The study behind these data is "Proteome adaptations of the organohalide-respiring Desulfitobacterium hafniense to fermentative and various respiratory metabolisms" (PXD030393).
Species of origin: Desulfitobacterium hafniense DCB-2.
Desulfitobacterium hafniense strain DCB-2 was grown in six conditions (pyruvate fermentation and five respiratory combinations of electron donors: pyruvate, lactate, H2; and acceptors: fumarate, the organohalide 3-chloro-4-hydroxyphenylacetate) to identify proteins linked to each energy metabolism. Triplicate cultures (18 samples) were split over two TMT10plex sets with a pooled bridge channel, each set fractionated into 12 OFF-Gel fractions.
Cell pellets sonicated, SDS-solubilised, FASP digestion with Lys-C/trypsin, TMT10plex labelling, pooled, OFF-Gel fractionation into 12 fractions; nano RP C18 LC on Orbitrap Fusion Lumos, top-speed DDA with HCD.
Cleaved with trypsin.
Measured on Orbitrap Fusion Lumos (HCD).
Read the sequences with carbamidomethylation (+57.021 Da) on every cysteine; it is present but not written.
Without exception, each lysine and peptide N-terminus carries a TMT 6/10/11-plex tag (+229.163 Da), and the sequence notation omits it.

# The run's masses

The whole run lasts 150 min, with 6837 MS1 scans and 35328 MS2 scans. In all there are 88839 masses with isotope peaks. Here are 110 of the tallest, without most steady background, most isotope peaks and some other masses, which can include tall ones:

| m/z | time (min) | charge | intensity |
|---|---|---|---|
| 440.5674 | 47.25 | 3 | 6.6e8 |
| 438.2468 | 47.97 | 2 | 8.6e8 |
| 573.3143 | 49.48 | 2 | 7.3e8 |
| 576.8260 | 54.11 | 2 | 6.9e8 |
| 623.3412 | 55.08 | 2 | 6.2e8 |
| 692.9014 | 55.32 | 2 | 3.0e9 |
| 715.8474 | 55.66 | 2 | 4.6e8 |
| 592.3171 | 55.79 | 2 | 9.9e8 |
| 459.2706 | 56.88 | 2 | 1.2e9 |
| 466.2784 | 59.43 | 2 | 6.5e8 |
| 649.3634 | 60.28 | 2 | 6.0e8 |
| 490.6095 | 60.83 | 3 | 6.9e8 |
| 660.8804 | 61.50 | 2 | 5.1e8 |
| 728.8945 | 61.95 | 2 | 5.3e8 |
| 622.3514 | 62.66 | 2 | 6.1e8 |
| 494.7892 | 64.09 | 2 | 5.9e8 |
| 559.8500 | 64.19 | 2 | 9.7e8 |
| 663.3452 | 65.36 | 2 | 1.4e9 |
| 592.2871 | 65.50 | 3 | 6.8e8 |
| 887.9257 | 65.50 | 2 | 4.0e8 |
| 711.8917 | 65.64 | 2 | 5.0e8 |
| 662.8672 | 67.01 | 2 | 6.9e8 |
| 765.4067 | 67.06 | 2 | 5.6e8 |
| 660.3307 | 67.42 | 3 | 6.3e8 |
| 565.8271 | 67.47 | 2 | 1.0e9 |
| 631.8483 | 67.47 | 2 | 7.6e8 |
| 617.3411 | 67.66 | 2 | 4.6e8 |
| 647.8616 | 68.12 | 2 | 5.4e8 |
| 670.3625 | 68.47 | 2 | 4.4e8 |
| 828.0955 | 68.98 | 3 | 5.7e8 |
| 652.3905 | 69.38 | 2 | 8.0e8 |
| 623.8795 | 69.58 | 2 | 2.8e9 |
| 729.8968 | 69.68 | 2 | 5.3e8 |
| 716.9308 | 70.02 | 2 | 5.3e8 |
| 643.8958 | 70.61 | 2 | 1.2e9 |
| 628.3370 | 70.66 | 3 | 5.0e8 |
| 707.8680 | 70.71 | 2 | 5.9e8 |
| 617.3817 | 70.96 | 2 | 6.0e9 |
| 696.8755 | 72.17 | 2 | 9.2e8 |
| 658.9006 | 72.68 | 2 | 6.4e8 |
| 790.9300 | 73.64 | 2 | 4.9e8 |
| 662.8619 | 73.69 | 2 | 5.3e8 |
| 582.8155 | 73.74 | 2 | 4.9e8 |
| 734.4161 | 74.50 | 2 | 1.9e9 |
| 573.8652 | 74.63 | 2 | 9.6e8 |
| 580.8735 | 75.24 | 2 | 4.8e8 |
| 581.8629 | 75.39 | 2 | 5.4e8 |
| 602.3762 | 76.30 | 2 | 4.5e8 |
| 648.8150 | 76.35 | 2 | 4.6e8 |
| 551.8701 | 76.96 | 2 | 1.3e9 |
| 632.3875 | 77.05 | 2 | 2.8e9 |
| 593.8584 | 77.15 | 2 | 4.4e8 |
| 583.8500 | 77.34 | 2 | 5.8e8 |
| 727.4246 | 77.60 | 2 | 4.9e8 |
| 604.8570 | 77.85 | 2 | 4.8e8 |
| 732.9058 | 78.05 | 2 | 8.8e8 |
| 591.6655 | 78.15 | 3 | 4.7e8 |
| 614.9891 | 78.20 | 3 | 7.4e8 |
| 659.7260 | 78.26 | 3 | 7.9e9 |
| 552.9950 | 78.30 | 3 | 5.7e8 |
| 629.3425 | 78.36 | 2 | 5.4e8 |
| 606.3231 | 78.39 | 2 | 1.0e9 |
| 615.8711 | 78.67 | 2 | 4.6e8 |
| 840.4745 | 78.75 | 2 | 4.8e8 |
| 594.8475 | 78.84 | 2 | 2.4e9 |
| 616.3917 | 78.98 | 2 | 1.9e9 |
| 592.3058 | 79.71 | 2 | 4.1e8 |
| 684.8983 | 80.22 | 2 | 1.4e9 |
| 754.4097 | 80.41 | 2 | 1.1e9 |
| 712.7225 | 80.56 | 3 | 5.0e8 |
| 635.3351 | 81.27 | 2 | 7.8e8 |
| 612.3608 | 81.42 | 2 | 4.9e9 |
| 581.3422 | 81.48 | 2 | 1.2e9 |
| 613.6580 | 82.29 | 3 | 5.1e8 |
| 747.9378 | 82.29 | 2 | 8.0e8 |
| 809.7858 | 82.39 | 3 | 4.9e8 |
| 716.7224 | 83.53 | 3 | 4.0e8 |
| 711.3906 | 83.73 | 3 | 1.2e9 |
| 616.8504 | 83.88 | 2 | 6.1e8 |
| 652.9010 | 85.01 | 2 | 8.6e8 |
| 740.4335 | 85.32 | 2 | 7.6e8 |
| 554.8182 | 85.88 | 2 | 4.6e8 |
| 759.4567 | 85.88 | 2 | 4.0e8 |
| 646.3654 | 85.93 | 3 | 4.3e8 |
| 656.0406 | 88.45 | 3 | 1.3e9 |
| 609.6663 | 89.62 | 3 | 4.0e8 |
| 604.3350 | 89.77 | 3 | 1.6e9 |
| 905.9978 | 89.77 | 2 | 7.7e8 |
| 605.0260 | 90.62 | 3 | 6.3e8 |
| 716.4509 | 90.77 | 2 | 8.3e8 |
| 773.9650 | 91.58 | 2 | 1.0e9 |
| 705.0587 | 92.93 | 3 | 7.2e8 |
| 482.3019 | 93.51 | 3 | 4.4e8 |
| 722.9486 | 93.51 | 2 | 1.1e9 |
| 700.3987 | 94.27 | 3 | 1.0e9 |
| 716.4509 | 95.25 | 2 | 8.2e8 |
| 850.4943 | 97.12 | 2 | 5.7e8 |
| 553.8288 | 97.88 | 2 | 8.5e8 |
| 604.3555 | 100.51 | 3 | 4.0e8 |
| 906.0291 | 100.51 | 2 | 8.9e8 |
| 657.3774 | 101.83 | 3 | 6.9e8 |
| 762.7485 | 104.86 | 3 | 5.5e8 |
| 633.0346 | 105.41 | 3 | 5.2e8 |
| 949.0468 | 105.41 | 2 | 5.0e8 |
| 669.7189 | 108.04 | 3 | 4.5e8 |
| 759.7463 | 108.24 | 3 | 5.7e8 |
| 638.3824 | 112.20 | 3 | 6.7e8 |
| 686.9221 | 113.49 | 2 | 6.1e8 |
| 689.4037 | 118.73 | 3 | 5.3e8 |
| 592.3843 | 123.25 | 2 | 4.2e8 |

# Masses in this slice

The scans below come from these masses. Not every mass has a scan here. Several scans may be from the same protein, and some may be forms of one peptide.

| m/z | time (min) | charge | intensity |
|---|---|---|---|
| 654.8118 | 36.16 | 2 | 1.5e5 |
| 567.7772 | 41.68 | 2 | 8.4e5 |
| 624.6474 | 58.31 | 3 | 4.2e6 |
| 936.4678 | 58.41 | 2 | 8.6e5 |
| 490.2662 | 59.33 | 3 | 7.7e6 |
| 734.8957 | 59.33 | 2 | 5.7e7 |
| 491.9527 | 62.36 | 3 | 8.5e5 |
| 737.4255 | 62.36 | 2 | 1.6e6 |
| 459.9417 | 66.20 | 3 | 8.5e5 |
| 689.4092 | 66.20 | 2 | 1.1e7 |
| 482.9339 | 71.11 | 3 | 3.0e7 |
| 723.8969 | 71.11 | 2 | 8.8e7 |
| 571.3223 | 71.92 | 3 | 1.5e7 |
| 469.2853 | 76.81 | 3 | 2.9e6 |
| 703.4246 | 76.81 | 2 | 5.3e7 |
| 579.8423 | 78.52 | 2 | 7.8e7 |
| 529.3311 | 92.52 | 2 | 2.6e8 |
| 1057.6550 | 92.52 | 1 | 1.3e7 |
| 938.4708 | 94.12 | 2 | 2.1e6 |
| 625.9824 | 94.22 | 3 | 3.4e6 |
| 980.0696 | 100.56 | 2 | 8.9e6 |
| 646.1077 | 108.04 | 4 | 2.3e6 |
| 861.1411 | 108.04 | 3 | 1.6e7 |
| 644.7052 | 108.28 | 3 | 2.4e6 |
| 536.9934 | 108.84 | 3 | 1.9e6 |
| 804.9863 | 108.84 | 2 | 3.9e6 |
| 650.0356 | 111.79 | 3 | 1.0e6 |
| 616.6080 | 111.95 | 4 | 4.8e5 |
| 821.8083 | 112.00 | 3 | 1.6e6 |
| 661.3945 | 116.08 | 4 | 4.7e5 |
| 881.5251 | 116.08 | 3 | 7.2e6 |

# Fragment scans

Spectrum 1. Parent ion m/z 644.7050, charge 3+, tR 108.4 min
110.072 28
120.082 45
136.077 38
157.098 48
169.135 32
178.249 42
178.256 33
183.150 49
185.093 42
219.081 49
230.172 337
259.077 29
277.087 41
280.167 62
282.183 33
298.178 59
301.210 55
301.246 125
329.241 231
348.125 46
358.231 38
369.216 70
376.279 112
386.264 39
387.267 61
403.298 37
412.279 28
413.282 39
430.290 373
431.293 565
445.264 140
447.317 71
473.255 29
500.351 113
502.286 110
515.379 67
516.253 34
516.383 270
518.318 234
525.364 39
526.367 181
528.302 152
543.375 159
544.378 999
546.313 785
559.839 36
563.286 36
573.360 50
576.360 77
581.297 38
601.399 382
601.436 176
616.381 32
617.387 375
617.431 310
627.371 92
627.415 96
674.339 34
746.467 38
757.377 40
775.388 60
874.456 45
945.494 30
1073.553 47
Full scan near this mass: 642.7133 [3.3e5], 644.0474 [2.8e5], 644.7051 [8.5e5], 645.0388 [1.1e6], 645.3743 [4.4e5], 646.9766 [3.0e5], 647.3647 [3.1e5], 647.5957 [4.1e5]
Sequences that fit:
* EWETVAAGLGIEAK, 0.90
Protein: Alanine racemase (Dhaf_4842, B8FZ85)
Ions assigned: 376.279 = y1+; 447.317 = y2+; 576.360 = y3+; 746.467 = y5+; 674.339 = b3+; 775.388 = b4+; 874.456 = b5+; 945.494 = b6+; 1073.553 = b8+; 430.290 = y2-NH3+; 280.167 = y3-NH3++; 757.377 = b4-H2O+; 230.172 = cleaved tag

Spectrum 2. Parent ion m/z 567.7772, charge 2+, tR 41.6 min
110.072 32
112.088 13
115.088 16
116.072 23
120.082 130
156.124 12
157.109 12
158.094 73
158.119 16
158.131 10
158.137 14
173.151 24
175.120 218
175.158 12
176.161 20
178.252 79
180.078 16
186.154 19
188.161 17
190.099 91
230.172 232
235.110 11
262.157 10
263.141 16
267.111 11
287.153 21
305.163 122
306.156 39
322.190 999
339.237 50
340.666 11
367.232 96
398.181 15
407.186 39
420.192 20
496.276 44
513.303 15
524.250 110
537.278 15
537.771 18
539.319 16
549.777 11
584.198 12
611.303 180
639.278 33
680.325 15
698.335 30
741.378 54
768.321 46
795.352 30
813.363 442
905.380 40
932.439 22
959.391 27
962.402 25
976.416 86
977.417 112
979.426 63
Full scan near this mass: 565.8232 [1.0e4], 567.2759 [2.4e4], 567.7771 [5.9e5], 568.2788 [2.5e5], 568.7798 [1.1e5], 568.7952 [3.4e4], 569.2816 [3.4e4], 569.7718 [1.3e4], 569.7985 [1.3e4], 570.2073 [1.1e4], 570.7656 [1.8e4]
Sequences that fit:
* HEDSDFR, 0.99
Protein: Ectoine/hydroxyectoine ABC transporter solute-binding protein (Dhaf_0746, B8FW24)
Ions assigned: 175.120 = y1+; 322.190 = y2+; 524.250 = y4+; 639.278 = y5+; 768.321 = y6+; 367.232 = b1+; 496.276 = b2+; 611.303 = b3+; 698.335 = b4+; 813.363 = b5+; 407.186 = b5++; 157.109 = y1-H2O+; 158.094 = y1-NH3+; 305.163 = y2-NH3+; 420.192 = y3-NH3+; 680.325 = b4-H2O+; 340.666 = b4-H2O++; 795.352 = b5-H2O+; 398.181 = b5-H2O++; 339.237 = a1+; 110.072 = imm. H; 112.088 = imm. R-NH3; 120.082 = imm. F; 230.172 = cleaved tag

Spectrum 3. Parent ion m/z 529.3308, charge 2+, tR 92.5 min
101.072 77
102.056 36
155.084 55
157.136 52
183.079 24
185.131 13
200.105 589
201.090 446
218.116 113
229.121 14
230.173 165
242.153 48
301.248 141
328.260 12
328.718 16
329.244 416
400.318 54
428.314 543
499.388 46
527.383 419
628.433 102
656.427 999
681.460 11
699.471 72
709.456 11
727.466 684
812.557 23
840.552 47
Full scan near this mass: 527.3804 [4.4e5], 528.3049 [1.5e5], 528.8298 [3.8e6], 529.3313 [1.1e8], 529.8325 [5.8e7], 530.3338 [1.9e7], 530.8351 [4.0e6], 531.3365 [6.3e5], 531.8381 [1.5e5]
Sequences that fit:
* VVVEAIQA, 0.99
Protein: Large ribosomal subunit protein bL21 (rplU, B8FUS3)
Ions assigned: 218.116 = y2+; 329.244 = b1+; 428.314 = b2+; 527.383 = b3+; 656.427 = b4+; 727.466 = b5+; 840.552 = b6+; 200.105 = y2-H2O+; 201.090 = y2-NH3+; 709.456 = b5-H2O+; 301.248 = a1+; 400.318 = a2+; 499.388 = a3+; 628.433 = a4+; 699.471 = a5+; 812.557 = a6+; 157.136 = int AI-CO; 185.131 = int AI; 229.121 = int VE; 242.153 = int IQ; 101.072 = imm. Q; 102.056 = imm. E; 230.173 = cleaved tag

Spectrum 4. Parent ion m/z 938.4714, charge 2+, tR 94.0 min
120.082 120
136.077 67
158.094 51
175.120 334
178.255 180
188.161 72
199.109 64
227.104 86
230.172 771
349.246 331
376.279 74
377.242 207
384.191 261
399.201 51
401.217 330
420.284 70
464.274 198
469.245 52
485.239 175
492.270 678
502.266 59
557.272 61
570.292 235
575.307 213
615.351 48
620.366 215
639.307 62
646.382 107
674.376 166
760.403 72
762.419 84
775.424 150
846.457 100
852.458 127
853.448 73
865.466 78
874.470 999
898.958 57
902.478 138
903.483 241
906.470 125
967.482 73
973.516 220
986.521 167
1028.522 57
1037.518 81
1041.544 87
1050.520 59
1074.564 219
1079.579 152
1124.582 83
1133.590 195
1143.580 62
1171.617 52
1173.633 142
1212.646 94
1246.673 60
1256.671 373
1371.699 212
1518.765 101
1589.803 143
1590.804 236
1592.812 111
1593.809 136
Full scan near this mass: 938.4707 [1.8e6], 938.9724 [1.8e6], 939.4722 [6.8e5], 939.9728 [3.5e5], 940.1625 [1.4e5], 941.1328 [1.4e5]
Sequences that fit:
* FDM[Oxidation]VTAGM[Oxidation]FITPER, 0.99
Protein: Ectoine/hydroxyectoine ABC transporter solute-binding protein (Dhaf_0746, B8FW24)
Ions assigned: 175.120 = y1+; 401.217 = y3+; 502.266 = y4+; 615.351 = y5+; 762.419 = y6+; 1037.518 = y9+; 377.242 = b1+; 492.270 = b2+; 639.307 = b3+; 967.482 = b7+; 158.094 = y1-NH3+; 384.191 = y3-NH3+; 485.239 = y4-NH3+; 902.478 = y8-CH4SO+; 973.516 = y9-CH4SO+; 1074.564 = y10-CH4SO+; 1173.633 = y11-CH4SO+; 575.307 = b3-CH4SO+; 674.376 = b4-CH4SO+; 775.424 = b5-CH4SO+; 846.457 = b6-CH4SO+; 903.483 = b7-CH4SO+; 1050.520 = b8-CH4SO+; 349.246 = a1+; 464.274 = a2+; 906.470 = precursor-CH4SO++; 120.082 = imm. F; 230.172 = cleaved tag

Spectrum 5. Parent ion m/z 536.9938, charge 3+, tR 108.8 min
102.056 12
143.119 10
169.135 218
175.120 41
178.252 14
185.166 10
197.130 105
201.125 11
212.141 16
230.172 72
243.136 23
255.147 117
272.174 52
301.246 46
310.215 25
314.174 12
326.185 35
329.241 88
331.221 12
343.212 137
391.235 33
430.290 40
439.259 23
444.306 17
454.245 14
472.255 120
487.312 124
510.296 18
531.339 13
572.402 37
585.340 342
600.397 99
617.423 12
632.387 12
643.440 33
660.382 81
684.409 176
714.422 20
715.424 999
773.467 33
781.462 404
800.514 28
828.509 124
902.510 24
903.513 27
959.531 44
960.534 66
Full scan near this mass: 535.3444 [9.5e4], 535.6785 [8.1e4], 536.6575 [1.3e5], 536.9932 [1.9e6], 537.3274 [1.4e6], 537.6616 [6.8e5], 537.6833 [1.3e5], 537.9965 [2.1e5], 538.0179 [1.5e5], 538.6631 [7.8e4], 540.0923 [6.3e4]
Sequences that fit:
* VTGLDIPVLEAPR, 0.99
Protein: UDP-glucose 4-epimerase (Dhaf_4455, B8FVQ7)
Ions assigned: 175.120 = y1+; 272.174 = y2+; 343.212 = y3+; 472.255 = y4+; 585.340 = y5+; 684.409 = y6+; 781.462 = y7+; 391.235 = y7++; 329.241 = b1+; 430.290 = b2+; 487.312 = b3+; 600.397 = b4+; 715.424 = b5+; 828.509 = b6+; 255.147 = y2-NH3+; 326.185 = y3-NH3+; 454.245 = y4-H2O+; 301.246 = a1+; 572.402 = a4+; 800.514 = a6+; 169.135 = int PV-CO; 197.130 = int PV; 243.136 = int LE; 310.215 = int IPV; 314.174 = int LEA; 439.259 = int LDIP; 510.296 = int PVLEA; 102.056 = imm. E; 230.172 = cleaved tag

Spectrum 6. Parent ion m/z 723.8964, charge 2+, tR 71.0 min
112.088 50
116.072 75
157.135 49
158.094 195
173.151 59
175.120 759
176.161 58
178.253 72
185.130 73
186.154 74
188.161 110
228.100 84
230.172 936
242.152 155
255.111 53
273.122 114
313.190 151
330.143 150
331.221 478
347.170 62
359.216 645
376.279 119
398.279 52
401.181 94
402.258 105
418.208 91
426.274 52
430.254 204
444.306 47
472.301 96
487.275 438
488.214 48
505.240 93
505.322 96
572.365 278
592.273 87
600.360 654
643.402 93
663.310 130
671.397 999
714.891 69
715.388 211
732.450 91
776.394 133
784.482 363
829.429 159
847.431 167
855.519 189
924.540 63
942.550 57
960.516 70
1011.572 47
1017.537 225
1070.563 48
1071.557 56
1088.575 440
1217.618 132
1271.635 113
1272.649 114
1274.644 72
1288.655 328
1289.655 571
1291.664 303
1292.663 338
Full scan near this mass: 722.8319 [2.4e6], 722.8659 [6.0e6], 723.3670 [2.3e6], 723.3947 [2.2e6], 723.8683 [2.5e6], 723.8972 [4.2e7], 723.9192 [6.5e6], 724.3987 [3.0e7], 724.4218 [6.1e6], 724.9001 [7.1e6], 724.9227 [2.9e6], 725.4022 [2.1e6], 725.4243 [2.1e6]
Sequences that fit:
* EAGLALASSAGDR, 0.99
Protein: Citrate transporter (Dhaf_1314, B8G252)
Ions assigned: 175.120 = y1+; 347.170 = y3+; 418.208 = y4+; 505.240 = y5+; 592.273 = y6+; 663.310 = y7+; 776.394 = y8+; 847.431 = y9+; 960.516 = y10+; 1017.537 = y11+; 1088.575 = y12+; 359.216 = b1+; 430.254 = b2+; 487.275 = b3+; 600.360 = b4+; 671.397 = b5+; 784.482 = b6+; 855.519 = b7+; 942.550 = b8+; 158.094 = y1-NH3+; 273.122 = y2-NH3+; 330.143 = y3-NH3+; 401.181 = y4-NH3+; 488.214 = y5-NH3+; 829.429 = y9-H2O+; 1070.563 = y12-H2O+; 1071.557 = y12-NH3+; 924.540 = b8-H2O+; 1011.572 = b9-H2O+; 331.221 = a1+; 402.258 = a2+; 572.365 = a4+; 643.402 = a5+; 714.891 = precursor-H2O++; 715.388 = precursor-NH3++; 157.135 = int LA-CO; 185.130 = int LA; 242.152 = int AGL; 313.190 = int AGLA; 112.088 = imm. R-NH3; 230.172 = cleaved tag

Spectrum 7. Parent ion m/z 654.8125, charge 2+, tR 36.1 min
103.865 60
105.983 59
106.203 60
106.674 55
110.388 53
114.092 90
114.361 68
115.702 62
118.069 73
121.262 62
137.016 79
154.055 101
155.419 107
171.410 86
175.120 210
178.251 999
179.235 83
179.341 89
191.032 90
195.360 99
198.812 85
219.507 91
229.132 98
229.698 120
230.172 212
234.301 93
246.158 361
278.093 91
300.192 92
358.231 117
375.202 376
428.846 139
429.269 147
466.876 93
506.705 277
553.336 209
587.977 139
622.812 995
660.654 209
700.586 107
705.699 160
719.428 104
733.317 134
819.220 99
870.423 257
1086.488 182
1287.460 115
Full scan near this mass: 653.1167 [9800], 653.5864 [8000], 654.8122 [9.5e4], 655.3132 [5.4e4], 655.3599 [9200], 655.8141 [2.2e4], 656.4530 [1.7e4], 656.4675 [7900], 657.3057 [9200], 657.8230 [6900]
Sequences that fit:
* QAM[Oxidation]GEGDEAR, 0.99
Protein: Zinc finger SWIM domain protein (Dhaf_2005, B8FRC7)
Ions assigned: 175.120 = y1+; 246.158 = y2+; 375.202 = y3+; 733.317 = y7+; 358.231 = b1+; 429.269 = b2+; 229.132 = y2-NH3+; 870.423 = b7-CH4SO+; 622.812 = precursor-CH4SO++; 230.172 = cleaved tag

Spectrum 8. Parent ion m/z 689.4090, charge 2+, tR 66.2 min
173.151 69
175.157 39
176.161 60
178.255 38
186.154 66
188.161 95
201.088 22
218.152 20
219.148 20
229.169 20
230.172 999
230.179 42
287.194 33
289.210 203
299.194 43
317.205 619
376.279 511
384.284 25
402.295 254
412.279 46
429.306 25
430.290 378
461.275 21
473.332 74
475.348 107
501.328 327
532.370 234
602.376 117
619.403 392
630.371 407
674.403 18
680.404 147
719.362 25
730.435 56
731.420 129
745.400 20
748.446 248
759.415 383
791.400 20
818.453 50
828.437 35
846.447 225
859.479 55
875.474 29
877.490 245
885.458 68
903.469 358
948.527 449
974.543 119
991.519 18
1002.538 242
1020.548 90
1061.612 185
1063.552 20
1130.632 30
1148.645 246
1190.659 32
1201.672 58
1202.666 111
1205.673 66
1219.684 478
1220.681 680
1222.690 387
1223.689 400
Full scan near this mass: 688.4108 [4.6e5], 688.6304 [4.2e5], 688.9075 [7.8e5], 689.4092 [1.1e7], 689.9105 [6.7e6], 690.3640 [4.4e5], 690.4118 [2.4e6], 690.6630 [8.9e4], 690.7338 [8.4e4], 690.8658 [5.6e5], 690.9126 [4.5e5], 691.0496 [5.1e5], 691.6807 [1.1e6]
Sequences that fit:
* SIAEESGVK, 0.99
Protein: Citrate transporter (Dhaf_1314, B8G252)
Ions assigned: 376.279 = y1+; 475.348 = y2+; 532.370 = y3+; 619.403 = y4+; 748.446 = y5+; 877.490 = y6+; 948.527 = y7+; 1061.612 = y8+; 317.205 = b1+; 430.290 = b2+; 501.328 = b3+; 630.371 = b4+; 759.415 = b5+; 846.447 = b6+; 903.469 = b7+; 1002.538 = b8+; 602.376 = y4-NH3+; 730.435 = y5-H2O+; 731.420 = y5-NH3+; 859.479 = y6-H2O+; 412.279 = b2-H2O+; 828.437 = b6-H2O+; 885.458 = b7-H2O+; 289.210 = a1+; 402.295 = a2+; 473.332 = a3+; 818.453 = a6+; 875.474 = a7+; 974.543 = a8+; 680.404 = precursor-H2O++; 201.088 = int AE; 230.172 = cleaved tag

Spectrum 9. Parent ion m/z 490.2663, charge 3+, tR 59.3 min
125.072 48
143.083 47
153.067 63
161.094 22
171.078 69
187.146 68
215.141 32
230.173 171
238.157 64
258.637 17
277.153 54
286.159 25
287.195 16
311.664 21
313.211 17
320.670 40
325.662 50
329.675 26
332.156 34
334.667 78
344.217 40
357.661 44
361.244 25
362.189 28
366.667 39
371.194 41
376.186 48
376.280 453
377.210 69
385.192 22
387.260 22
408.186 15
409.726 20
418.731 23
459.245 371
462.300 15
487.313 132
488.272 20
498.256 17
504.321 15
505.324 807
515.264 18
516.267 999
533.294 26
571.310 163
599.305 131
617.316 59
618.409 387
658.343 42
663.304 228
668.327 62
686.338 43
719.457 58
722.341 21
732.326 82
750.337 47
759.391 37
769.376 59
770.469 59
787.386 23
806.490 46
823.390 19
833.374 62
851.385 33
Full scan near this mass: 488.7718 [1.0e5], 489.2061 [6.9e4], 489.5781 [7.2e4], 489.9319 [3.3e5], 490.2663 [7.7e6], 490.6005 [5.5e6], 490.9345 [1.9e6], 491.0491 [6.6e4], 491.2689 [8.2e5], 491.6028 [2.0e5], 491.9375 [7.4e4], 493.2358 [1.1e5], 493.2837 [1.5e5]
Sequences that fit:
* GGDGM[Oxidation]STLEK, 0.99
Protein: Ectoine/hydroxyectoine ABC transporter solute-binding protein (Dhaf_0746, B8FW24)
Ions assigned: 376.280 = y1+; 505.324 = y2+; 618.409 = y3+; 719.457 = y4+; 806.490 = y5+; 287.195 = b1+; 344.217 = b2+; 459.245 = b3+; 516.267 = b4+; 663.304 = b5+; 750.337 = b6+; 851.385 = b7+; 487.313 = y2-H2O+; 498.256 = b4-H2O+; 599.305 = b5-CH4SO+; 686.338 = b6-CH4SO+; 732.326 = b6-H2O+; 787.386 = b7-CH4SO+; 833.374 = b7-H2O+; 488.272 = a4+; 722.341 = a6+; 823.390 = a7+; 187.146 = int TL-CO; 215.141 = int TL; 230.173 = cleaved tag

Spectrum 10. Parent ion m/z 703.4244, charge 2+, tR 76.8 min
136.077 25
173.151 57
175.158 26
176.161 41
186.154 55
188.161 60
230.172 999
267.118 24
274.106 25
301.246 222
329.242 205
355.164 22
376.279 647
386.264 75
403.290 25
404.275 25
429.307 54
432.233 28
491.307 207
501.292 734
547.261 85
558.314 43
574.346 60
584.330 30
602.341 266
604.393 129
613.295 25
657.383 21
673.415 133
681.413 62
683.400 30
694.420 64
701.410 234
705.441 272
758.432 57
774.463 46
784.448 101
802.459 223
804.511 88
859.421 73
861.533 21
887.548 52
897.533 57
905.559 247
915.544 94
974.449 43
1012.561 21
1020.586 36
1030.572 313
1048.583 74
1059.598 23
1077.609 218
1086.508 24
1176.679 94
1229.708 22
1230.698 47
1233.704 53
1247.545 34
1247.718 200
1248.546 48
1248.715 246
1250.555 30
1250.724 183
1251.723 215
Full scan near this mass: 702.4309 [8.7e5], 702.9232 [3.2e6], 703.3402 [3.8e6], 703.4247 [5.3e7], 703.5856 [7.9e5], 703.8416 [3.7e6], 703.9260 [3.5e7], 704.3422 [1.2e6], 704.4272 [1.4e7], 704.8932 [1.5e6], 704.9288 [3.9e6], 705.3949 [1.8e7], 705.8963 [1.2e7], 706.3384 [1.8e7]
Sequences that fit:
* VGDTVTIDK, 0.99
Protein: Large ribosomal subunit protein bL21 (rplU, B8FUS3)
Ions assigned: 376.279 = y1+; 491.307 = y2+; 604.393 = y3+; 705.441 = y4+; 804.511 = y5+; 905.559 = y6+; 1020.586 = y7+; 1077.609 = y8+; 329.242 = b1+; 386.264 = b2+; 501.292 = b3+; 602.341 = b4+; 701.410 = b5+; 802.459 = b6+; 915.544 = b7+; 1030.572 = b8+; 887.548 = y6-H2O+; 1059.598 = y8-H2O+; 584.330 = b4-H2O+; 683.400 = b5-H2O+; 784.448 = b6-H2O+; 897.533 = b7-H2O+; 1012.561 = b8-H2O+; 301.246 = a1+; 574.346 = a4+; 673.415 = a5+; 774.463 = a6+; 694.420 = precursor-H2O++; 274.106 = int GDT; 230.172 = cleaved tag

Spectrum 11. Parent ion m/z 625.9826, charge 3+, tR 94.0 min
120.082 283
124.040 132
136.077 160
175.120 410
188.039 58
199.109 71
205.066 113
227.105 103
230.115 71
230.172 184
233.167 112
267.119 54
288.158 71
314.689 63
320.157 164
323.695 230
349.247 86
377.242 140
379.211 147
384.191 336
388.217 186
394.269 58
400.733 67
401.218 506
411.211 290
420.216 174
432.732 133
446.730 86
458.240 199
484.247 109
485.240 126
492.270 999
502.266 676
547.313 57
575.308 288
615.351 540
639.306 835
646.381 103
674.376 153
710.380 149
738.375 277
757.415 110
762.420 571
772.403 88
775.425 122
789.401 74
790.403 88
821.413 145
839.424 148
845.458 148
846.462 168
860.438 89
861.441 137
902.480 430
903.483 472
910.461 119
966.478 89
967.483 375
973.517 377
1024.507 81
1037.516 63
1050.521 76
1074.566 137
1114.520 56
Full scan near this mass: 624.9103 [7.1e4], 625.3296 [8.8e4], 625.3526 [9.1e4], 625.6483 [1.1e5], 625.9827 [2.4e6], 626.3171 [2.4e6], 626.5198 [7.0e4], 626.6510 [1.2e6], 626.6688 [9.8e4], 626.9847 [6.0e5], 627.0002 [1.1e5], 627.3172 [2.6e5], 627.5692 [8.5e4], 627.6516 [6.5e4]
Same neutral mass as scan 4, in a different charge state and at about the same time. The peaks in common include that scan's b3+, b7+, y1+, y3+, y4+, y5+, y6+ and y9+.
Sequences that fit:
* FDM[Oxidation]VTAGM[Oxidation]FITPER, 0.99
Protein: Ectoine/hydroxyectoine ABC transporter solute-binding protein (Dhaf_0746, B8FW24)
Ions assigned: 175.120 = y1+; 401.218 = y3+; 502.266 = y4+; 615.351 = y5+; 762.420 = y6+; 966.478 = y8+; 1037.516 = y9+; 377.242 = b1+; 492.270 = b2+; 639.306 = b3+; 738.375 = b4+; 839.424 = b5+; 910.461 = b6+; 967.483 = b7+; 1114.520 = b8+; 384.191 = y3-NH3+; 485.240 = y4-NH3+; 845.458 = y7-CH4SO+; 902.480 = y8-CH4SO+; 973.517 = y9-CH4SO+; 1074.566 = y10-CH4SO+; 575.308 = b3-CH4SO+; 674.376 = b4-CH4SO+; 775.425 = b5-CH4SO+; 821.413 = b5-H2O+; 846.462 = b6-CH4SO+; 903.483 = b7-CH4SO+; 1050.521 = b8-CH4SO+; 349.247 = a1+; 710.380 = a4+; 199.109 = int TP; 205.066 = int GM[Oxidation]; 227.105 = int PE; 230.115 = int TAG; 120.082 = imm. F; 230.172 = cleaved tag

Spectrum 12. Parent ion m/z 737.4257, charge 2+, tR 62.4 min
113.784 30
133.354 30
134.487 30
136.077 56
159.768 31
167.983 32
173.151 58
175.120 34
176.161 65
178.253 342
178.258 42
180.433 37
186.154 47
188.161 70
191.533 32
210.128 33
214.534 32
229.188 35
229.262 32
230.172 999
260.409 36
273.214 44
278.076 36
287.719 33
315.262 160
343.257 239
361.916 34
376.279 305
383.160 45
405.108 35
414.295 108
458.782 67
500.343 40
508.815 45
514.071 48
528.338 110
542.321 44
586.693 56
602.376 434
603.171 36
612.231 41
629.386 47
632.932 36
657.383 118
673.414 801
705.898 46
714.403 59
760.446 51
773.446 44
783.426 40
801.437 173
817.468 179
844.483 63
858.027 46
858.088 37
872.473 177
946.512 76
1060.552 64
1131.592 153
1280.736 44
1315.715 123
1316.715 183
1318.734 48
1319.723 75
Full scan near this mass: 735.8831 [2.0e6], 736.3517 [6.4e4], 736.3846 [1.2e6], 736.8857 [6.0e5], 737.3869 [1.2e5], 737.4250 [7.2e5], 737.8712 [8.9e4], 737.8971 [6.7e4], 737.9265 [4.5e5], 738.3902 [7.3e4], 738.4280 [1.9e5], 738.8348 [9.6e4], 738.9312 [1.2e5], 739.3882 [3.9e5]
Sequences that fit:
* IANEGSAPEK, 0.99
Protein: Citrate transporter (Dhaf_1314, B8G252)
Ions assigned: 376.279 = y1+; 602.376 = y3+; 673.414 = y4+; 760.446 = y5+; 817.468 = y6+; 946.512 = y7+; 1060.552 = y8+; 1131.592 = y9+; 343.257 = b1+; 414.295 = b2+; 528.338 = b3+; 657.383 = b4+; 714.403 = b5+; 801.437 = b6+; 872.473 = b7+; 783.426 = b6-H2O+; 315.262 = a1+; 500.343 = a3+; 629.386 = a4+; 773.446 = a6+; 844.483 = a7+; 230.172 = cleaved tag

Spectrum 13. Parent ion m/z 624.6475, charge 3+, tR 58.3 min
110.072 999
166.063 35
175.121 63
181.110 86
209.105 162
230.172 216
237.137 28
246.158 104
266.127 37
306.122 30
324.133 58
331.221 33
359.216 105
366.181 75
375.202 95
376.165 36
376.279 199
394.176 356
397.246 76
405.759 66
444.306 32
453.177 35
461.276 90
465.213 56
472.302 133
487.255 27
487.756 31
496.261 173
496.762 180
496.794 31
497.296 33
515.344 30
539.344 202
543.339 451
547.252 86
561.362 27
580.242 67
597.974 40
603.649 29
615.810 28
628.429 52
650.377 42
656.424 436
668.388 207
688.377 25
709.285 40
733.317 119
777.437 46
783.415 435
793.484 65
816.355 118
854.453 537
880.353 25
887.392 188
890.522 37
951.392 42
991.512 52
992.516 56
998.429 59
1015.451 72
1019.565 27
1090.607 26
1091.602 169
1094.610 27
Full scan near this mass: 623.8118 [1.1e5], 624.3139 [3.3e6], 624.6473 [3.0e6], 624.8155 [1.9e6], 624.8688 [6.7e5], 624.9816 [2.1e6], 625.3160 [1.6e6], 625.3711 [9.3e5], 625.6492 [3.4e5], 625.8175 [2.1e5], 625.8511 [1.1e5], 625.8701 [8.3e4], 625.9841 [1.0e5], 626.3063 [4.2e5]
Compared with scan 7, this peptide measures about 563.31 Da heavier. Recurring here: that scan's y1+, y2+, y3+ and y7+.
Sequences that fit:
* EIAIHQAM[Oxidation]GEGDEAR, 0.99
Protein: Zinc finger SWIM domain protein (Dhaf_2005, B8FRC7)
Ions assigned: 175.121 = y1+; 246.158 = y2+; 375.202 = y3+; 547.252 = y5+; 733.317 = y7+; 880.353 = y8+; 951.392 = y9+; 359.216 = b1+; 472.302 = b2+; 543.339 = b3+; 656.424 = b4+; 793.484 = b5+; 397.246 = b5++; 461.276 = b6++; 496.794 = b7++; 816.355 = y8-CH4SO+; 887.392 = y9-CH4SO+; 1015.451 = y10-CH4SO+; 331.221 = a1+; 444.306 = a2+; 515.344 = a3+; 628.429 = a4+; 110.072 = imm. H; 230.172 = cleaved tag; 497.296 = b7++ 13C

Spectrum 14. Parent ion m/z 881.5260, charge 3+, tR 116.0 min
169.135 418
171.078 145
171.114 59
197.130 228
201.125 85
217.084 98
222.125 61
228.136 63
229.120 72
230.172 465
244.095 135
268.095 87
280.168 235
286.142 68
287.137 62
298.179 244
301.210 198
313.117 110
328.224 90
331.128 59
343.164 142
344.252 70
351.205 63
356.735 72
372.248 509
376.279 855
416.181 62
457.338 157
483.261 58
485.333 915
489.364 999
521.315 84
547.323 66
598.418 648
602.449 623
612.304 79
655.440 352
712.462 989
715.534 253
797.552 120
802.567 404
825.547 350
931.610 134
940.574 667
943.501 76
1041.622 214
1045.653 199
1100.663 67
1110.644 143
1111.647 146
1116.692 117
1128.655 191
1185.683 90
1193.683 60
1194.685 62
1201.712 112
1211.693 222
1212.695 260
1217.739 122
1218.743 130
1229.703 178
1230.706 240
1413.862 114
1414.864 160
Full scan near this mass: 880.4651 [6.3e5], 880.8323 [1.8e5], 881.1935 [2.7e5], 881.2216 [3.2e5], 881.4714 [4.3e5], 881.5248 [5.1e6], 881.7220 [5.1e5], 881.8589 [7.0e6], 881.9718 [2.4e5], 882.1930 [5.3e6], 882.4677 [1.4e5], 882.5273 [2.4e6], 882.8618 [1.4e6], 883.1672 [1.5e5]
Sequences that fit:
* AAILGGLDTSTPVTANESLILK, 0.99
Protein: Spore germination protein-like protein (Dhaf_4218, B8FTY3)
Ions assigned: 376.279 = y1+; 489.364 = y2+; 602.449 = y3+; 715.534 = y4+; 802.567 = y5+; 931.610 = y6+; 1045.653 = y7+; 1116.692 = y8+; 1217.739 = y9+; 1413.862 = y11+; 301.210 = b1+; 372.248 = b2+; 485.333 = b3+; 598.418 = b4+; 655.440 = b5+; 712.462 = b6+; 825.547 = b7+; 940.574 = b8+; 1041.622 = b9+; 1128.655 = b10+; 1229.703 = b11+; 1110.644 = b10-H2O+; 1211.693 = b11-H2O+; 344.252 = a2+; 457.338 = a3+; 797.552 = a7+; 1100.663 = a10+; 1201.712 = a11+; 169.135 = int PV-CO; 171.114 = int LG; 197.130 = int PV; 201.125 = int VT; 217.084 = int DT; 228.136 = int LGG; 229.120 = int LD; 244.095 = int NE; 280.168 = int TPV-H2O; 286.142 = int GLD; 287.137 = int TAN; 298.179 = int TPV; 313.117 = int NES-H2O; 331.128 = int NES; 343.164 = int GGLD; 416.181 = int TANE; 483.261 = int PVTAN; 612.304 = int PVTANE; 230.172 = cleaved tag; 1111.647 = b10-H2O+ 13C; 1212.695 = b11-H2O+ 13C; 1218.743 = y9+ 13C; 1230.706 = b11+ 13C; 1414.864 = y11+ 13C

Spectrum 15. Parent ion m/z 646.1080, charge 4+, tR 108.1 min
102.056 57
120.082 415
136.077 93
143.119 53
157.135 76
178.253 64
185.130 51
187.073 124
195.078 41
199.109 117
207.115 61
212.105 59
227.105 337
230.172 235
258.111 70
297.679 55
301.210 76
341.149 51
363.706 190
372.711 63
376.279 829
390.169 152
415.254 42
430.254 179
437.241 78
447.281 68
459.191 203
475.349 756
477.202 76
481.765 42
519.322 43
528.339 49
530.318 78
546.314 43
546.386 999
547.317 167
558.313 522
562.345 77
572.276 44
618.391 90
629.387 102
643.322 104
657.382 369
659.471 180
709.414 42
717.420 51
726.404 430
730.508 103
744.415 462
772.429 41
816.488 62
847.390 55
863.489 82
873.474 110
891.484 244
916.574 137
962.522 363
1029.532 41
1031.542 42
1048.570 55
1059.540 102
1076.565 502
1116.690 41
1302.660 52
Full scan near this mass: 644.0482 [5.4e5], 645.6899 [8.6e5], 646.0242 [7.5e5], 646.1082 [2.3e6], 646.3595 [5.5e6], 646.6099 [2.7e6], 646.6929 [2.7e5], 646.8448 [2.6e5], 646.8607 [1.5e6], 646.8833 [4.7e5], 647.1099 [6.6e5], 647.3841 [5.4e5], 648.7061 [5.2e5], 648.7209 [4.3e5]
Sequences that fit:
* AEQVSFANPEYSIGEAIAVK, 0.99
Protein: Ectoine/hydroxyectoine ABC transporter solute-binding protein (Dhaf_0746, B8FW24)
Ions assigned: 376.279 = y1+; 475.349 = y2+; 546.386 = y3+; 659.471 = y4+; 730.508 = y5+; 916.574 = y7+; 1116.690 = y9+; 301.210 = b1+; 430.254 = b2+; 558.313 = b3+; 657.382 = b4+; 744.415 = b5+; 891.484 = b6+; 962.522 = b7+; 1076.565 = b8+; 1302.660 = b10+; 726.404 = b5-H2O+; 873.474 = b6-H2O+; 1059.540 = b8-NH3+; 530.318 = a3+; 629.387 = a4+; 863.489 = a6+; 1048.570 = a8+; 157.135 = int AI-CO; 185.130 = int AI; 187.073 = int GE; 199.109 = int PE-CO; 212.105 = int NP; 227.105 = int PE; 258.111 = int EQ; 341.149 = int NPE; 390.169 = int PEY; 477.202 = int PEYS; 102.056 = imm. E; 120.082 = imm. F; 136.077 = imm. Y; 230.172 = cleaved tag

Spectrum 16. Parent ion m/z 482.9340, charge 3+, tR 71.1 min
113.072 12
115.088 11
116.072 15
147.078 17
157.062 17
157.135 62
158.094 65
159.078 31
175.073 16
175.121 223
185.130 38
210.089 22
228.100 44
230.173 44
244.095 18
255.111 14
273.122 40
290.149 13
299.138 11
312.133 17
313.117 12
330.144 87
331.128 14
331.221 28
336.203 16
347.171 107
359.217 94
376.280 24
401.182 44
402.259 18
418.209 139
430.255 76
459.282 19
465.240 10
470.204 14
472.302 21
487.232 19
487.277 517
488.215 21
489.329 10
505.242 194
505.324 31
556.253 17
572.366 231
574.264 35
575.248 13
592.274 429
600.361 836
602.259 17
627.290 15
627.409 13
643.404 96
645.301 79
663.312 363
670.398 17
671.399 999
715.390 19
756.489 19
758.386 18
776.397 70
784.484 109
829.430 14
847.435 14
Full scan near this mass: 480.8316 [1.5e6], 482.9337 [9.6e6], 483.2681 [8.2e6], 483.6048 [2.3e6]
Same neutral mass as scan 6, at another charge and at about the same time. Recurring here: scan 6's y1+, y3+, y4+, y5+, y6+, y7+, y8+ and y9+.
Sequences that fit:
* EAGLALASSAGDR, 0.99
Protein: Citrate transporter (Dhaf_1314, B8G252)
Ions assigned: 175.121 = y1+; 290.149 = y2+; 347.171 = y3+; 418.209 = y4+; 505.242 = y5+; 592.274 = y6+; 663.312 = y7+; 776.397 = y8+; 847.435 = y9+; 359.217 = b1+; 430.255 = b2+; 487.277 = b3+; 600.361 = b4+; 671.399 = b5+; 784.484 = b6+; 158.094 = y1-NH3+; 273.122 = y2-NH3+; 330.144 = y3-NH3+; 401.182 = y4-NH3+; 487.232 = y5-H2O+; 488.215 = y5-NH3+; 574.264 = y6-H2O+; 575.248 = y6-NH3+; 645.301 = y7-H2O+; 758.386 = y8-H2O+; 829.430 = y9-H2O+; 331.221 = a1+; 402.259 = a2+; 459.282 = a3+; 572.366 = a4+; 643.404 = a5+; 756.489 = a6+; 147.078 = int SS-CO; 157.062 = int SS-H2O; 157.135 = int LA-CO; 159.078 = int AS; 175.073 = int SS; 185.130 = int LA; 244.095 = int AGD; 331.128 = int SAGD; 230.173 = cleaved tag

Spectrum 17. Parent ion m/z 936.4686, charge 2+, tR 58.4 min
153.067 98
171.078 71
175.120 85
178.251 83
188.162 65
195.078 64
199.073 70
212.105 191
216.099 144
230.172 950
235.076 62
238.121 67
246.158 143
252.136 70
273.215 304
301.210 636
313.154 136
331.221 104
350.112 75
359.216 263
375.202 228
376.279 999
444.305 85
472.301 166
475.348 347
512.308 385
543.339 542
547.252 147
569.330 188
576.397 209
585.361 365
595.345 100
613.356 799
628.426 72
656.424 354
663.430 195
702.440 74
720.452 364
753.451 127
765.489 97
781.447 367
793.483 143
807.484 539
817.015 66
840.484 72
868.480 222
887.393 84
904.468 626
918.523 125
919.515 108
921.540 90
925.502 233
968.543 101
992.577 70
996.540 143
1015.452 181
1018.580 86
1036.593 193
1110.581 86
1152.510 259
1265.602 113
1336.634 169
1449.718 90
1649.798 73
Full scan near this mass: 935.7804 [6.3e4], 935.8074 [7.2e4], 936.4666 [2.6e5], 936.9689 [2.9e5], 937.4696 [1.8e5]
Same neutral mass as scan 13, in a different charge state and at about the same time. Shared peaks include that scan's b2+, b3+, b4+, b5+, y1+, y2+, y3+ and y5+.
Sequences that fit:
* EIAIHQAM[Oxidation]GEGDEAR, 0.99
Protein: Zinc finger SWIM domain protein (Dhaf_2005, B8FRC7)
Ions assigned: 175.120 = y1+; 246.158 = y2+; 375.202 = y3+; 547.252 = y5+; 359.216 = b1+; 472.301 = b2+; 543.339 = b3+; 656.424 = b4+; 793.483 = b5+; 921.540 = b6+; 992.577 = b7+; 887.393 = y9-CH4SO+; 1015.452 = y10-CH4SO+; 1152.510 = y11-CH4SO+; 1265.602 = y12-CH4SO+; 1336.634 = y13-CH4SO+; 1449.718 = y14-CH4SO+; 331.221 = a1+; 444.305 = a2+; 628.426 = a4+; 765.489 = a5+; 904.468 = precursor-CH4SO++; 230.172 = cleaved tag

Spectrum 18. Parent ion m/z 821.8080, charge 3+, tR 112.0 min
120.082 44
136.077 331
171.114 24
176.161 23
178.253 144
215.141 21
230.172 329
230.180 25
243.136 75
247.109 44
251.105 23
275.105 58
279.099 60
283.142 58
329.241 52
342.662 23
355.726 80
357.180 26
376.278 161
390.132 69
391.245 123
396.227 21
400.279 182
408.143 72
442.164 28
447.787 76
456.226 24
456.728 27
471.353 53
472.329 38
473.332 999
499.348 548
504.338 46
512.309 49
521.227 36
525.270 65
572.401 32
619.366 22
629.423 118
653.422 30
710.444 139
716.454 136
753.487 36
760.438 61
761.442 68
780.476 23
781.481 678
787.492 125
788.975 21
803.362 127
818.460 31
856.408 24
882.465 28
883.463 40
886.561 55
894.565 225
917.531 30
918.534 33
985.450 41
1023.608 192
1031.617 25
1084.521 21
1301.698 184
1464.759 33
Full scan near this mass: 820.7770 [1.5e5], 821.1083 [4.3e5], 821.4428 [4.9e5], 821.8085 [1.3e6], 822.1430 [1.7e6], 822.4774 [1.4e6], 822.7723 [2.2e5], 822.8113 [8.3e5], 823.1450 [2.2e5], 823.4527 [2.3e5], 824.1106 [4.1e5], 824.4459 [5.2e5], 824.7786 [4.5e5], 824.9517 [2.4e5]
Sequences that fit:
* VAVPGGAIEYDYLVASGVPK, 0.99
Protein: Ectoine/hydroxyectoine ABC transporter solute-binding protein (Dhaf_0746, B8FW24)
Ions assigned: 376.278 = y1+; 473.332 = y2+; 572.401 = y3+; 629.423 = y4+; 716.454 = y5+; 787.492 = y6+; 886.561 = y7+; 329.241 = b1+; 400.279 = b2+; 499.348 = b3+; 653.422 = b5+; 710.444 = b6+; 781.481 = b7+; 894.565 = b8+; 1023.608 = b9+; 1301.698 = b11+; 1464.759 = b12+; 471.353 = a3+; 753.487 = a7+; 171.114 = int AV; 215.141 = int IE-CO; 243.136 = int IE; 251.105 = int YD-CO; 279.099 = int YD; 283.142 = int PGGA; 390.132 = int EYD-H2O; 396.227 = int PGGAI; 408.143 = int EYD; 442.164 = int YDY; 521.227 = int IEYD; 525.270 = int PGGAIE; 136.077 = imm. Y; 230.172 = cleaved tag

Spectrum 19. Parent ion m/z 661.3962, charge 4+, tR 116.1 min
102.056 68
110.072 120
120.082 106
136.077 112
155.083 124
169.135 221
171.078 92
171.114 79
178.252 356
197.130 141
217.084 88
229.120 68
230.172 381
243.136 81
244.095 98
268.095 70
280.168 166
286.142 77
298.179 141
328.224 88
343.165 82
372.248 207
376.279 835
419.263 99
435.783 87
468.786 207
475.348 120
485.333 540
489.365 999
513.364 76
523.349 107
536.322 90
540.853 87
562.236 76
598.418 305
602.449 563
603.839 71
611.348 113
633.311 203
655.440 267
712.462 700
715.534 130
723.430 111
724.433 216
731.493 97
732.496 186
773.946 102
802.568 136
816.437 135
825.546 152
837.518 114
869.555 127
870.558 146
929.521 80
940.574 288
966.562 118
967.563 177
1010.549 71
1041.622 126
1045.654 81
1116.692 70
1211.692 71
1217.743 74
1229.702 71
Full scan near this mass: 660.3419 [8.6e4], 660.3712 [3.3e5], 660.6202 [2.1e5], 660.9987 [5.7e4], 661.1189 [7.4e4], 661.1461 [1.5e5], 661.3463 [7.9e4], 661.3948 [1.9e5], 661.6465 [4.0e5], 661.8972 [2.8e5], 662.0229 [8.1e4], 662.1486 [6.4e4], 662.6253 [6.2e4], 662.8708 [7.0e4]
The same neutral mass as scan 14, at another charge and at about the same time. The peaks in common include that scan's y1+, y2+, y3+, y4+, y5+, y7+, y8+ and y9+.
Sequences that fit:
* AAILGGLDTSTPVTANESLILK, 0.99
Protein: Spore germination protein-like protein (Dhaf_4218, B8FTY3)
Ions assigned: 376.279 = y1+; 489.365 = y2+; 602.449 = y3+; 715.534 = y4+; 802.568 = y5+; 1045.654 = y7+; 1116.692 = y8+; 1217.743 = y9+; 372.248 = b2+; 485.333 = b3+; 598.418 = b4+; 655.440 = b5+; 712.462 = b6+; 825.546 = b7+; 940.574 = b8+; 1041.622 = b9+; 1229.702 = b11+; 1211.692 = b11-H2O+; 169.135 = int PV-CO; 171.114 = int LG; 197.130 = int PV; 217.084 = int DT; 229.120 = int LD; 244.095 = int NE; 280.168 = int TPV-H2O; 286.142 = int GLD; 298.179 = int TPV; 343.165 = int GGLD; 102.056 = imm. E; 230.172 = cleaved tag

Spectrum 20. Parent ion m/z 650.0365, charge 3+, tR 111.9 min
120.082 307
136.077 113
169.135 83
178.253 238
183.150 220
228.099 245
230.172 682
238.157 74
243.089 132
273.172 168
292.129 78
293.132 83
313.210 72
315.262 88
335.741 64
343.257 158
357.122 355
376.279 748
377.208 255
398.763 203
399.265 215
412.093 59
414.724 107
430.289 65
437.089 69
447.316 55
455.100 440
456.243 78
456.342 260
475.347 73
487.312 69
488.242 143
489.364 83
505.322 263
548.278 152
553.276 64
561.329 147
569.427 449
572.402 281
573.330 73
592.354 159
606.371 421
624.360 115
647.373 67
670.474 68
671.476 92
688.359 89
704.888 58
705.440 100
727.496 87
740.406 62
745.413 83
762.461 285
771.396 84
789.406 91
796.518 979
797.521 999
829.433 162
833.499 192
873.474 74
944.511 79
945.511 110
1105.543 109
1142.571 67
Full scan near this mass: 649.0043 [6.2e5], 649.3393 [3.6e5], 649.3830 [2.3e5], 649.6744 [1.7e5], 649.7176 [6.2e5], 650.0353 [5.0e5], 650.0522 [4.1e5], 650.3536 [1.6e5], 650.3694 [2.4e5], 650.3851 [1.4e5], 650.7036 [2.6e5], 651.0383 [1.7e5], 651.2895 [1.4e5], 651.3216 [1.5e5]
Sequences that fit:
* ISWEQAIGEISEK, 0.98
Protein: Molybdopterin oxidoreductase (Dhaf_2648, B8FW62)
Ions assigned: 376.279 = y1+; 505.322 = y2+; 592.354 = y3+; 705.440 = y4+; 343.257 = b1+; 430.289 = b2+; 745.413 = b4+; 873.474 = b5+; 944.511 = b6+; 487.312 = y2-H2O+; 315.262 = a1+; 230.172 = cleaved tag

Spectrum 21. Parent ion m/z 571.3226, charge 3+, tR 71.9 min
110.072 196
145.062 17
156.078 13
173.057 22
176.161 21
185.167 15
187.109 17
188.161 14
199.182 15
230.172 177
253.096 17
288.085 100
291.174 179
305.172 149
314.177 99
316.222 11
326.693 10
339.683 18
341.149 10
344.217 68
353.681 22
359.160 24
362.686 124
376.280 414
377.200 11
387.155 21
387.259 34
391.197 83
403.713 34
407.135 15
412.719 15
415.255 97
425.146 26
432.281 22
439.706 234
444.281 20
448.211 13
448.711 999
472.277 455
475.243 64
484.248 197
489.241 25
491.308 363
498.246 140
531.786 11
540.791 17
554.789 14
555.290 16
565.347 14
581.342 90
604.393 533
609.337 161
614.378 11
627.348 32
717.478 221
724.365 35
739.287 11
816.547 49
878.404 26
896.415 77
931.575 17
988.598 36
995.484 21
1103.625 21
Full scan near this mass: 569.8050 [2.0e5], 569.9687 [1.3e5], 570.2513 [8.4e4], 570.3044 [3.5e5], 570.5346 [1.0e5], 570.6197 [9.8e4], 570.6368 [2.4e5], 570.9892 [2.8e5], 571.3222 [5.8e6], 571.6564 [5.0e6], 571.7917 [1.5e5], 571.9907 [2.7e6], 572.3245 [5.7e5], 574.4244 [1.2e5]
Sequences that fit: none found

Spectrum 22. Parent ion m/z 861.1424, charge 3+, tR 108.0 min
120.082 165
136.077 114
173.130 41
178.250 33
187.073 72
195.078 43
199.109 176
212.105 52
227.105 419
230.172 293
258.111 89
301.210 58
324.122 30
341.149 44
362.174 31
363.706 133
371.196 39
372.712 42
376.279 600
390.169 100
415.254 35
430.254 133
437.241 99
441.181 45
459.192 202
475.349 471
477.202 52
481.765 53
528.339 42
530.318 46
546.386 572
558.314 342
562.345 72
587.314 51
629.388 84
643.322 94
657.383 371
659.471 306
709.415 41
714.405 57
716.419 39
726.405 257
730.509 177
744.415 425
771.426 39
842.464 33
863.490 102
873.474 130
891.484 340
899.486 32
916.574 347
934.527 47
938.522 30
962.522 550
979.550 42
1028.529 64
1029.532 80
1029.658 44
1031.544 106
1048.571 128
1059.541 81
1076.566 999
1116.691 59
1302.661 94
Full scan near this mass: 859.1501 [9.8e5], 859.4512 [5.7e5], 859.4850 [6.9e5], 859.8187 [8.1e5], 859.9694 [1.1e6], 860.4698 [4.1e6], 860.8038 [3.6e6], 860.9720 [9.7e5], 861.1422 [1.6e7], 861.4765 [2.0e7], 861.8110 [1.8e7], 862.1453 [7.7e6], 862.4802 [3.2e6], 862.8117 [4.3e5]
Same neutral mass as scan 15, in a different charge state and at about the same time. Recurring here: that scan's b10+, y1+, y2+, y3+, y4+, y5+, y7+ and y9+.
Sequences that fit:
* AEQVSFANPEYSIGEAIAVK, 0.99
Protein: Ectoine/hydroxyectoine ABC transporter solute-binding protein (Dhaf_0746, B8FW24)
Ions assigned: 376.279 = y1+; 475.349 = y2+; 546.386 = y3+; 659.471 = y4+; 730.509 = y5+; 916.574 = y7+; 1029.658 = y8+; 1116.691 = y9+; 301.210 = b1+; 430.254 = b2+; 558.314 = b3+; 657.383 = b4+; 744.415 = b5+; 891.484 = b6+; 962.522 = b7+; 1076.566 = b8+; 1302.661 = b10+; 726.405 = b5-H2O+; 873.474 = b6-H2O+; 1059.541 = b8-NH3+; 530.318 = a3+; 629.388 = a4+; 716.419 = a5+; 863.490 = a6+; 934.527 = a7+; 1048.571 = a8+; 187.073 = int GE; 199.109 = int PE-CO; 212.105 = int NP; 227.105 = int PE; 258.111 = int EQ; 341.149 = int NPE; 371.196 = int IGEA; 390.169 = int PEY; 477.202 = int PEYS; 120.082 = imm. F; 136.077 = imm. Y; 230.172 = cleaved tag
Likely interfering peptide: NAIADGAGELTQSALTQFGEK, charge 3, m/z 860.47; its peaks: 415.254 = b2+; 528.339 = b3+; 562.345 = y3+; 709.415 = y4+; 714.405 = b5+; 771.426 = b6+; 842.464 = b7+; 899.486 = b8+; 938.522 = y6+; 1028.529 = b9+

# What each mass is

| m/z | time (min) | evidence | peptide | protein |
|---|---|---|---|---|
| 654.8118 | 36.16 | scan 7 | QAM[Oxidation]GEGDEAR | Zinc finger SWIM domain protein (B8FRC7) |
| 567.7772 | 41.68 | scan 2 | HEDSDFR | Ectoine/hydroxyectoine ABC transporter solute-binding protein (B8FW24) |
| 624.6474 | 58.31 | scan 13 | EIAIHQAM[Oxidation]GEGDEAR | Zinc finger SWIM domain protein (B8FRC7) |
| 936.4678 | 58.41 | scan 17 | EIAIHQAM[Oxidation]GEGDEAR | Zinc finger SWIM domain protein (B8FRC7) |
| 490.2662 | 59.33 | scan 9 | GGDGM[Oxidation]STLEK | Ectoine/hydroxyectoine ABC transporter solute-binding protein (B8FW24) |
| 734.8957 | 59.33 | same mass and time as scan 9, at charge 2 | GGDGM[Oxidation]STLEK | Ectoine/hydroxyectoine ABC transporter solute-binding protein (B8FW24) |
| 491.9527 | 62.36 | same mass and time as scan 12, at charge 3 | IANEGSAPEK | Citrate transporter (B8G252) |
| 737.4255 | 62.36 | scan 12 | IANEGSAPEK | Citrate transporter (B8G252) |
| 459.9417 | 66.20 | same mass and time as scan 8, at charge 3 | SIAEESGVK | Citrate transporter (B8G252) |
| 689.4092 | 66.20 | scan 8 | SIAEESGVK | Citrate transporter (B8G252) |
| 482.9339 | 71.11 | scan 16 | EAGLALASSAGDR | Citrate transporter (B8G252) |
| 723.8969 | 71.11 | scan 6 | EAGLALASSAGDR | Citrate transporter (B8G252) |
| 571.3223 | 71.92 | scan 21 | unlabelled | - |
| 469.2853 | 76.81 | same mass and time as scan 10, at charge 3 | VGDTVTIDK | rplU |
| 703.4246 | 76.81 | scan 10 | VGDTVTIDK | rplU |
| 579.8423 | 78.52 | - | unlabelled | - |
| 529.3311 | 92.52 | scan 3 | VVVEAIQA | rplU |
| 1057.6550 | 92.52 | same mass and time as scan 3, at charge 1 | VVVEAIQA | rplU |
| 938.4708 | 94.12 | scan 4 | FDM[Oxidation]VTAGM[Oxidation]FITPER | Ectoine/hydroxyectoine ABC transporter solute-binding protein (B8FW24) |
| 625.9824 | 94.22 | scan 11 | FDM[Oxidation]VTAGM[Oxidation]FITPER | Ectoine/hydroxyectoine ABC transporter solute-binding protein (B8FW24) |
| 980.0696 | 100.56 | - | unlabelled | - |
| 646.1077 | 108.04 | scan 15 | AEQVSFANPEYSIGEAIAVK | Ectoine/hydroxyectoine ABC transporter solute-binding protein (B8FW24) |
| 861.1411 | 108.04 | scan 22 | AEQVSFANPEYSIGEAIAVK | Ectoine/hydroxyectoine ABC transporter solute-binding protein (B8FW24) |
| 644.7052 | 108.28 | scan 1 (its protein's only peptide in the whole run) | EWETVAAGLGIEAK | Alanine racemase (B8FZ85) (rests on one peptide) |
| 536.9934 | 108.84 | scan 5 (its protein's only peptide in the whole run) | VTGLDIPVLEAPR | UDP-glucose 4-epimerase (B8FVQ7) (rests on one peptide) |
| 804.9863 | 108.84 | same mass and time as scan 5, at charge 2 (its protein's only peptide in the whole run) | VTGLDIPVLEAPR | UDP-glucose 4-epimerase (B8FVQ7) (rests on one peptide) |
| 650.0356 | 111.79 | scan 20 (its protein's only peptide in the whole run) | ISWEQAIGEISEK | Molybdopterin oxidoreductase (B8FW62) (rests on one peptide) |
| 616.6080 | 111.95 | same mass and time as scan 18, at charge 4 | VAVPGGAIEYDYLVASGVPK | Ectoine/hydroxyectoine ABC transporter solute-binding protein (B8FW24) |
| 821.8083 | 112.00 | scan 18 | VAVPGGAIEYDYLVASGVPK | Ectoine/hydroxyectoine ABC transporter solute-binding protein (B8FW24) |
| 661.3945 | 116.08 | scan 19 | AAILGGLDTSTPVTANESLILK | Spore germination protein-like protein (B8FTY3) |
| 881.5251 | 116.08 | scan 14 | AAILGGLDTSTPVTANESLILK | Spore germination protein-like protein (B8FTY3) |

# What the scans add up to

- Scans 2, 4, 9, 11, 15, 18 and 22: 5 peptides of Ectoine/hydroxyectoine ABC transporter solute-binding protein (Dhaf_0746, B8FW24). These scans cover residues 32-41, 106-139, 160-179 and 248-254 of its 295 residues.
- Scans 3 and 10: 2 peptides of Large ribosomal subunit protein bL21 (rplU, B8FUS3). These scans cover residues 29-37 and 96-103 of its 103 residues.
- Scans 6, 8, 12 and 16: 3 peptides of Citrate transporter (Dhaf_1314, B8G252). These scans cover residues 212-224, 232-241 and 433-441 of its 469 residues.
- Scans 7, 13 and 17: 2 peptides of Zinc finger SWIM domain protein (Dhaf_2005, B8FRC7). These scans cover residues 358-372 of its 566 residues.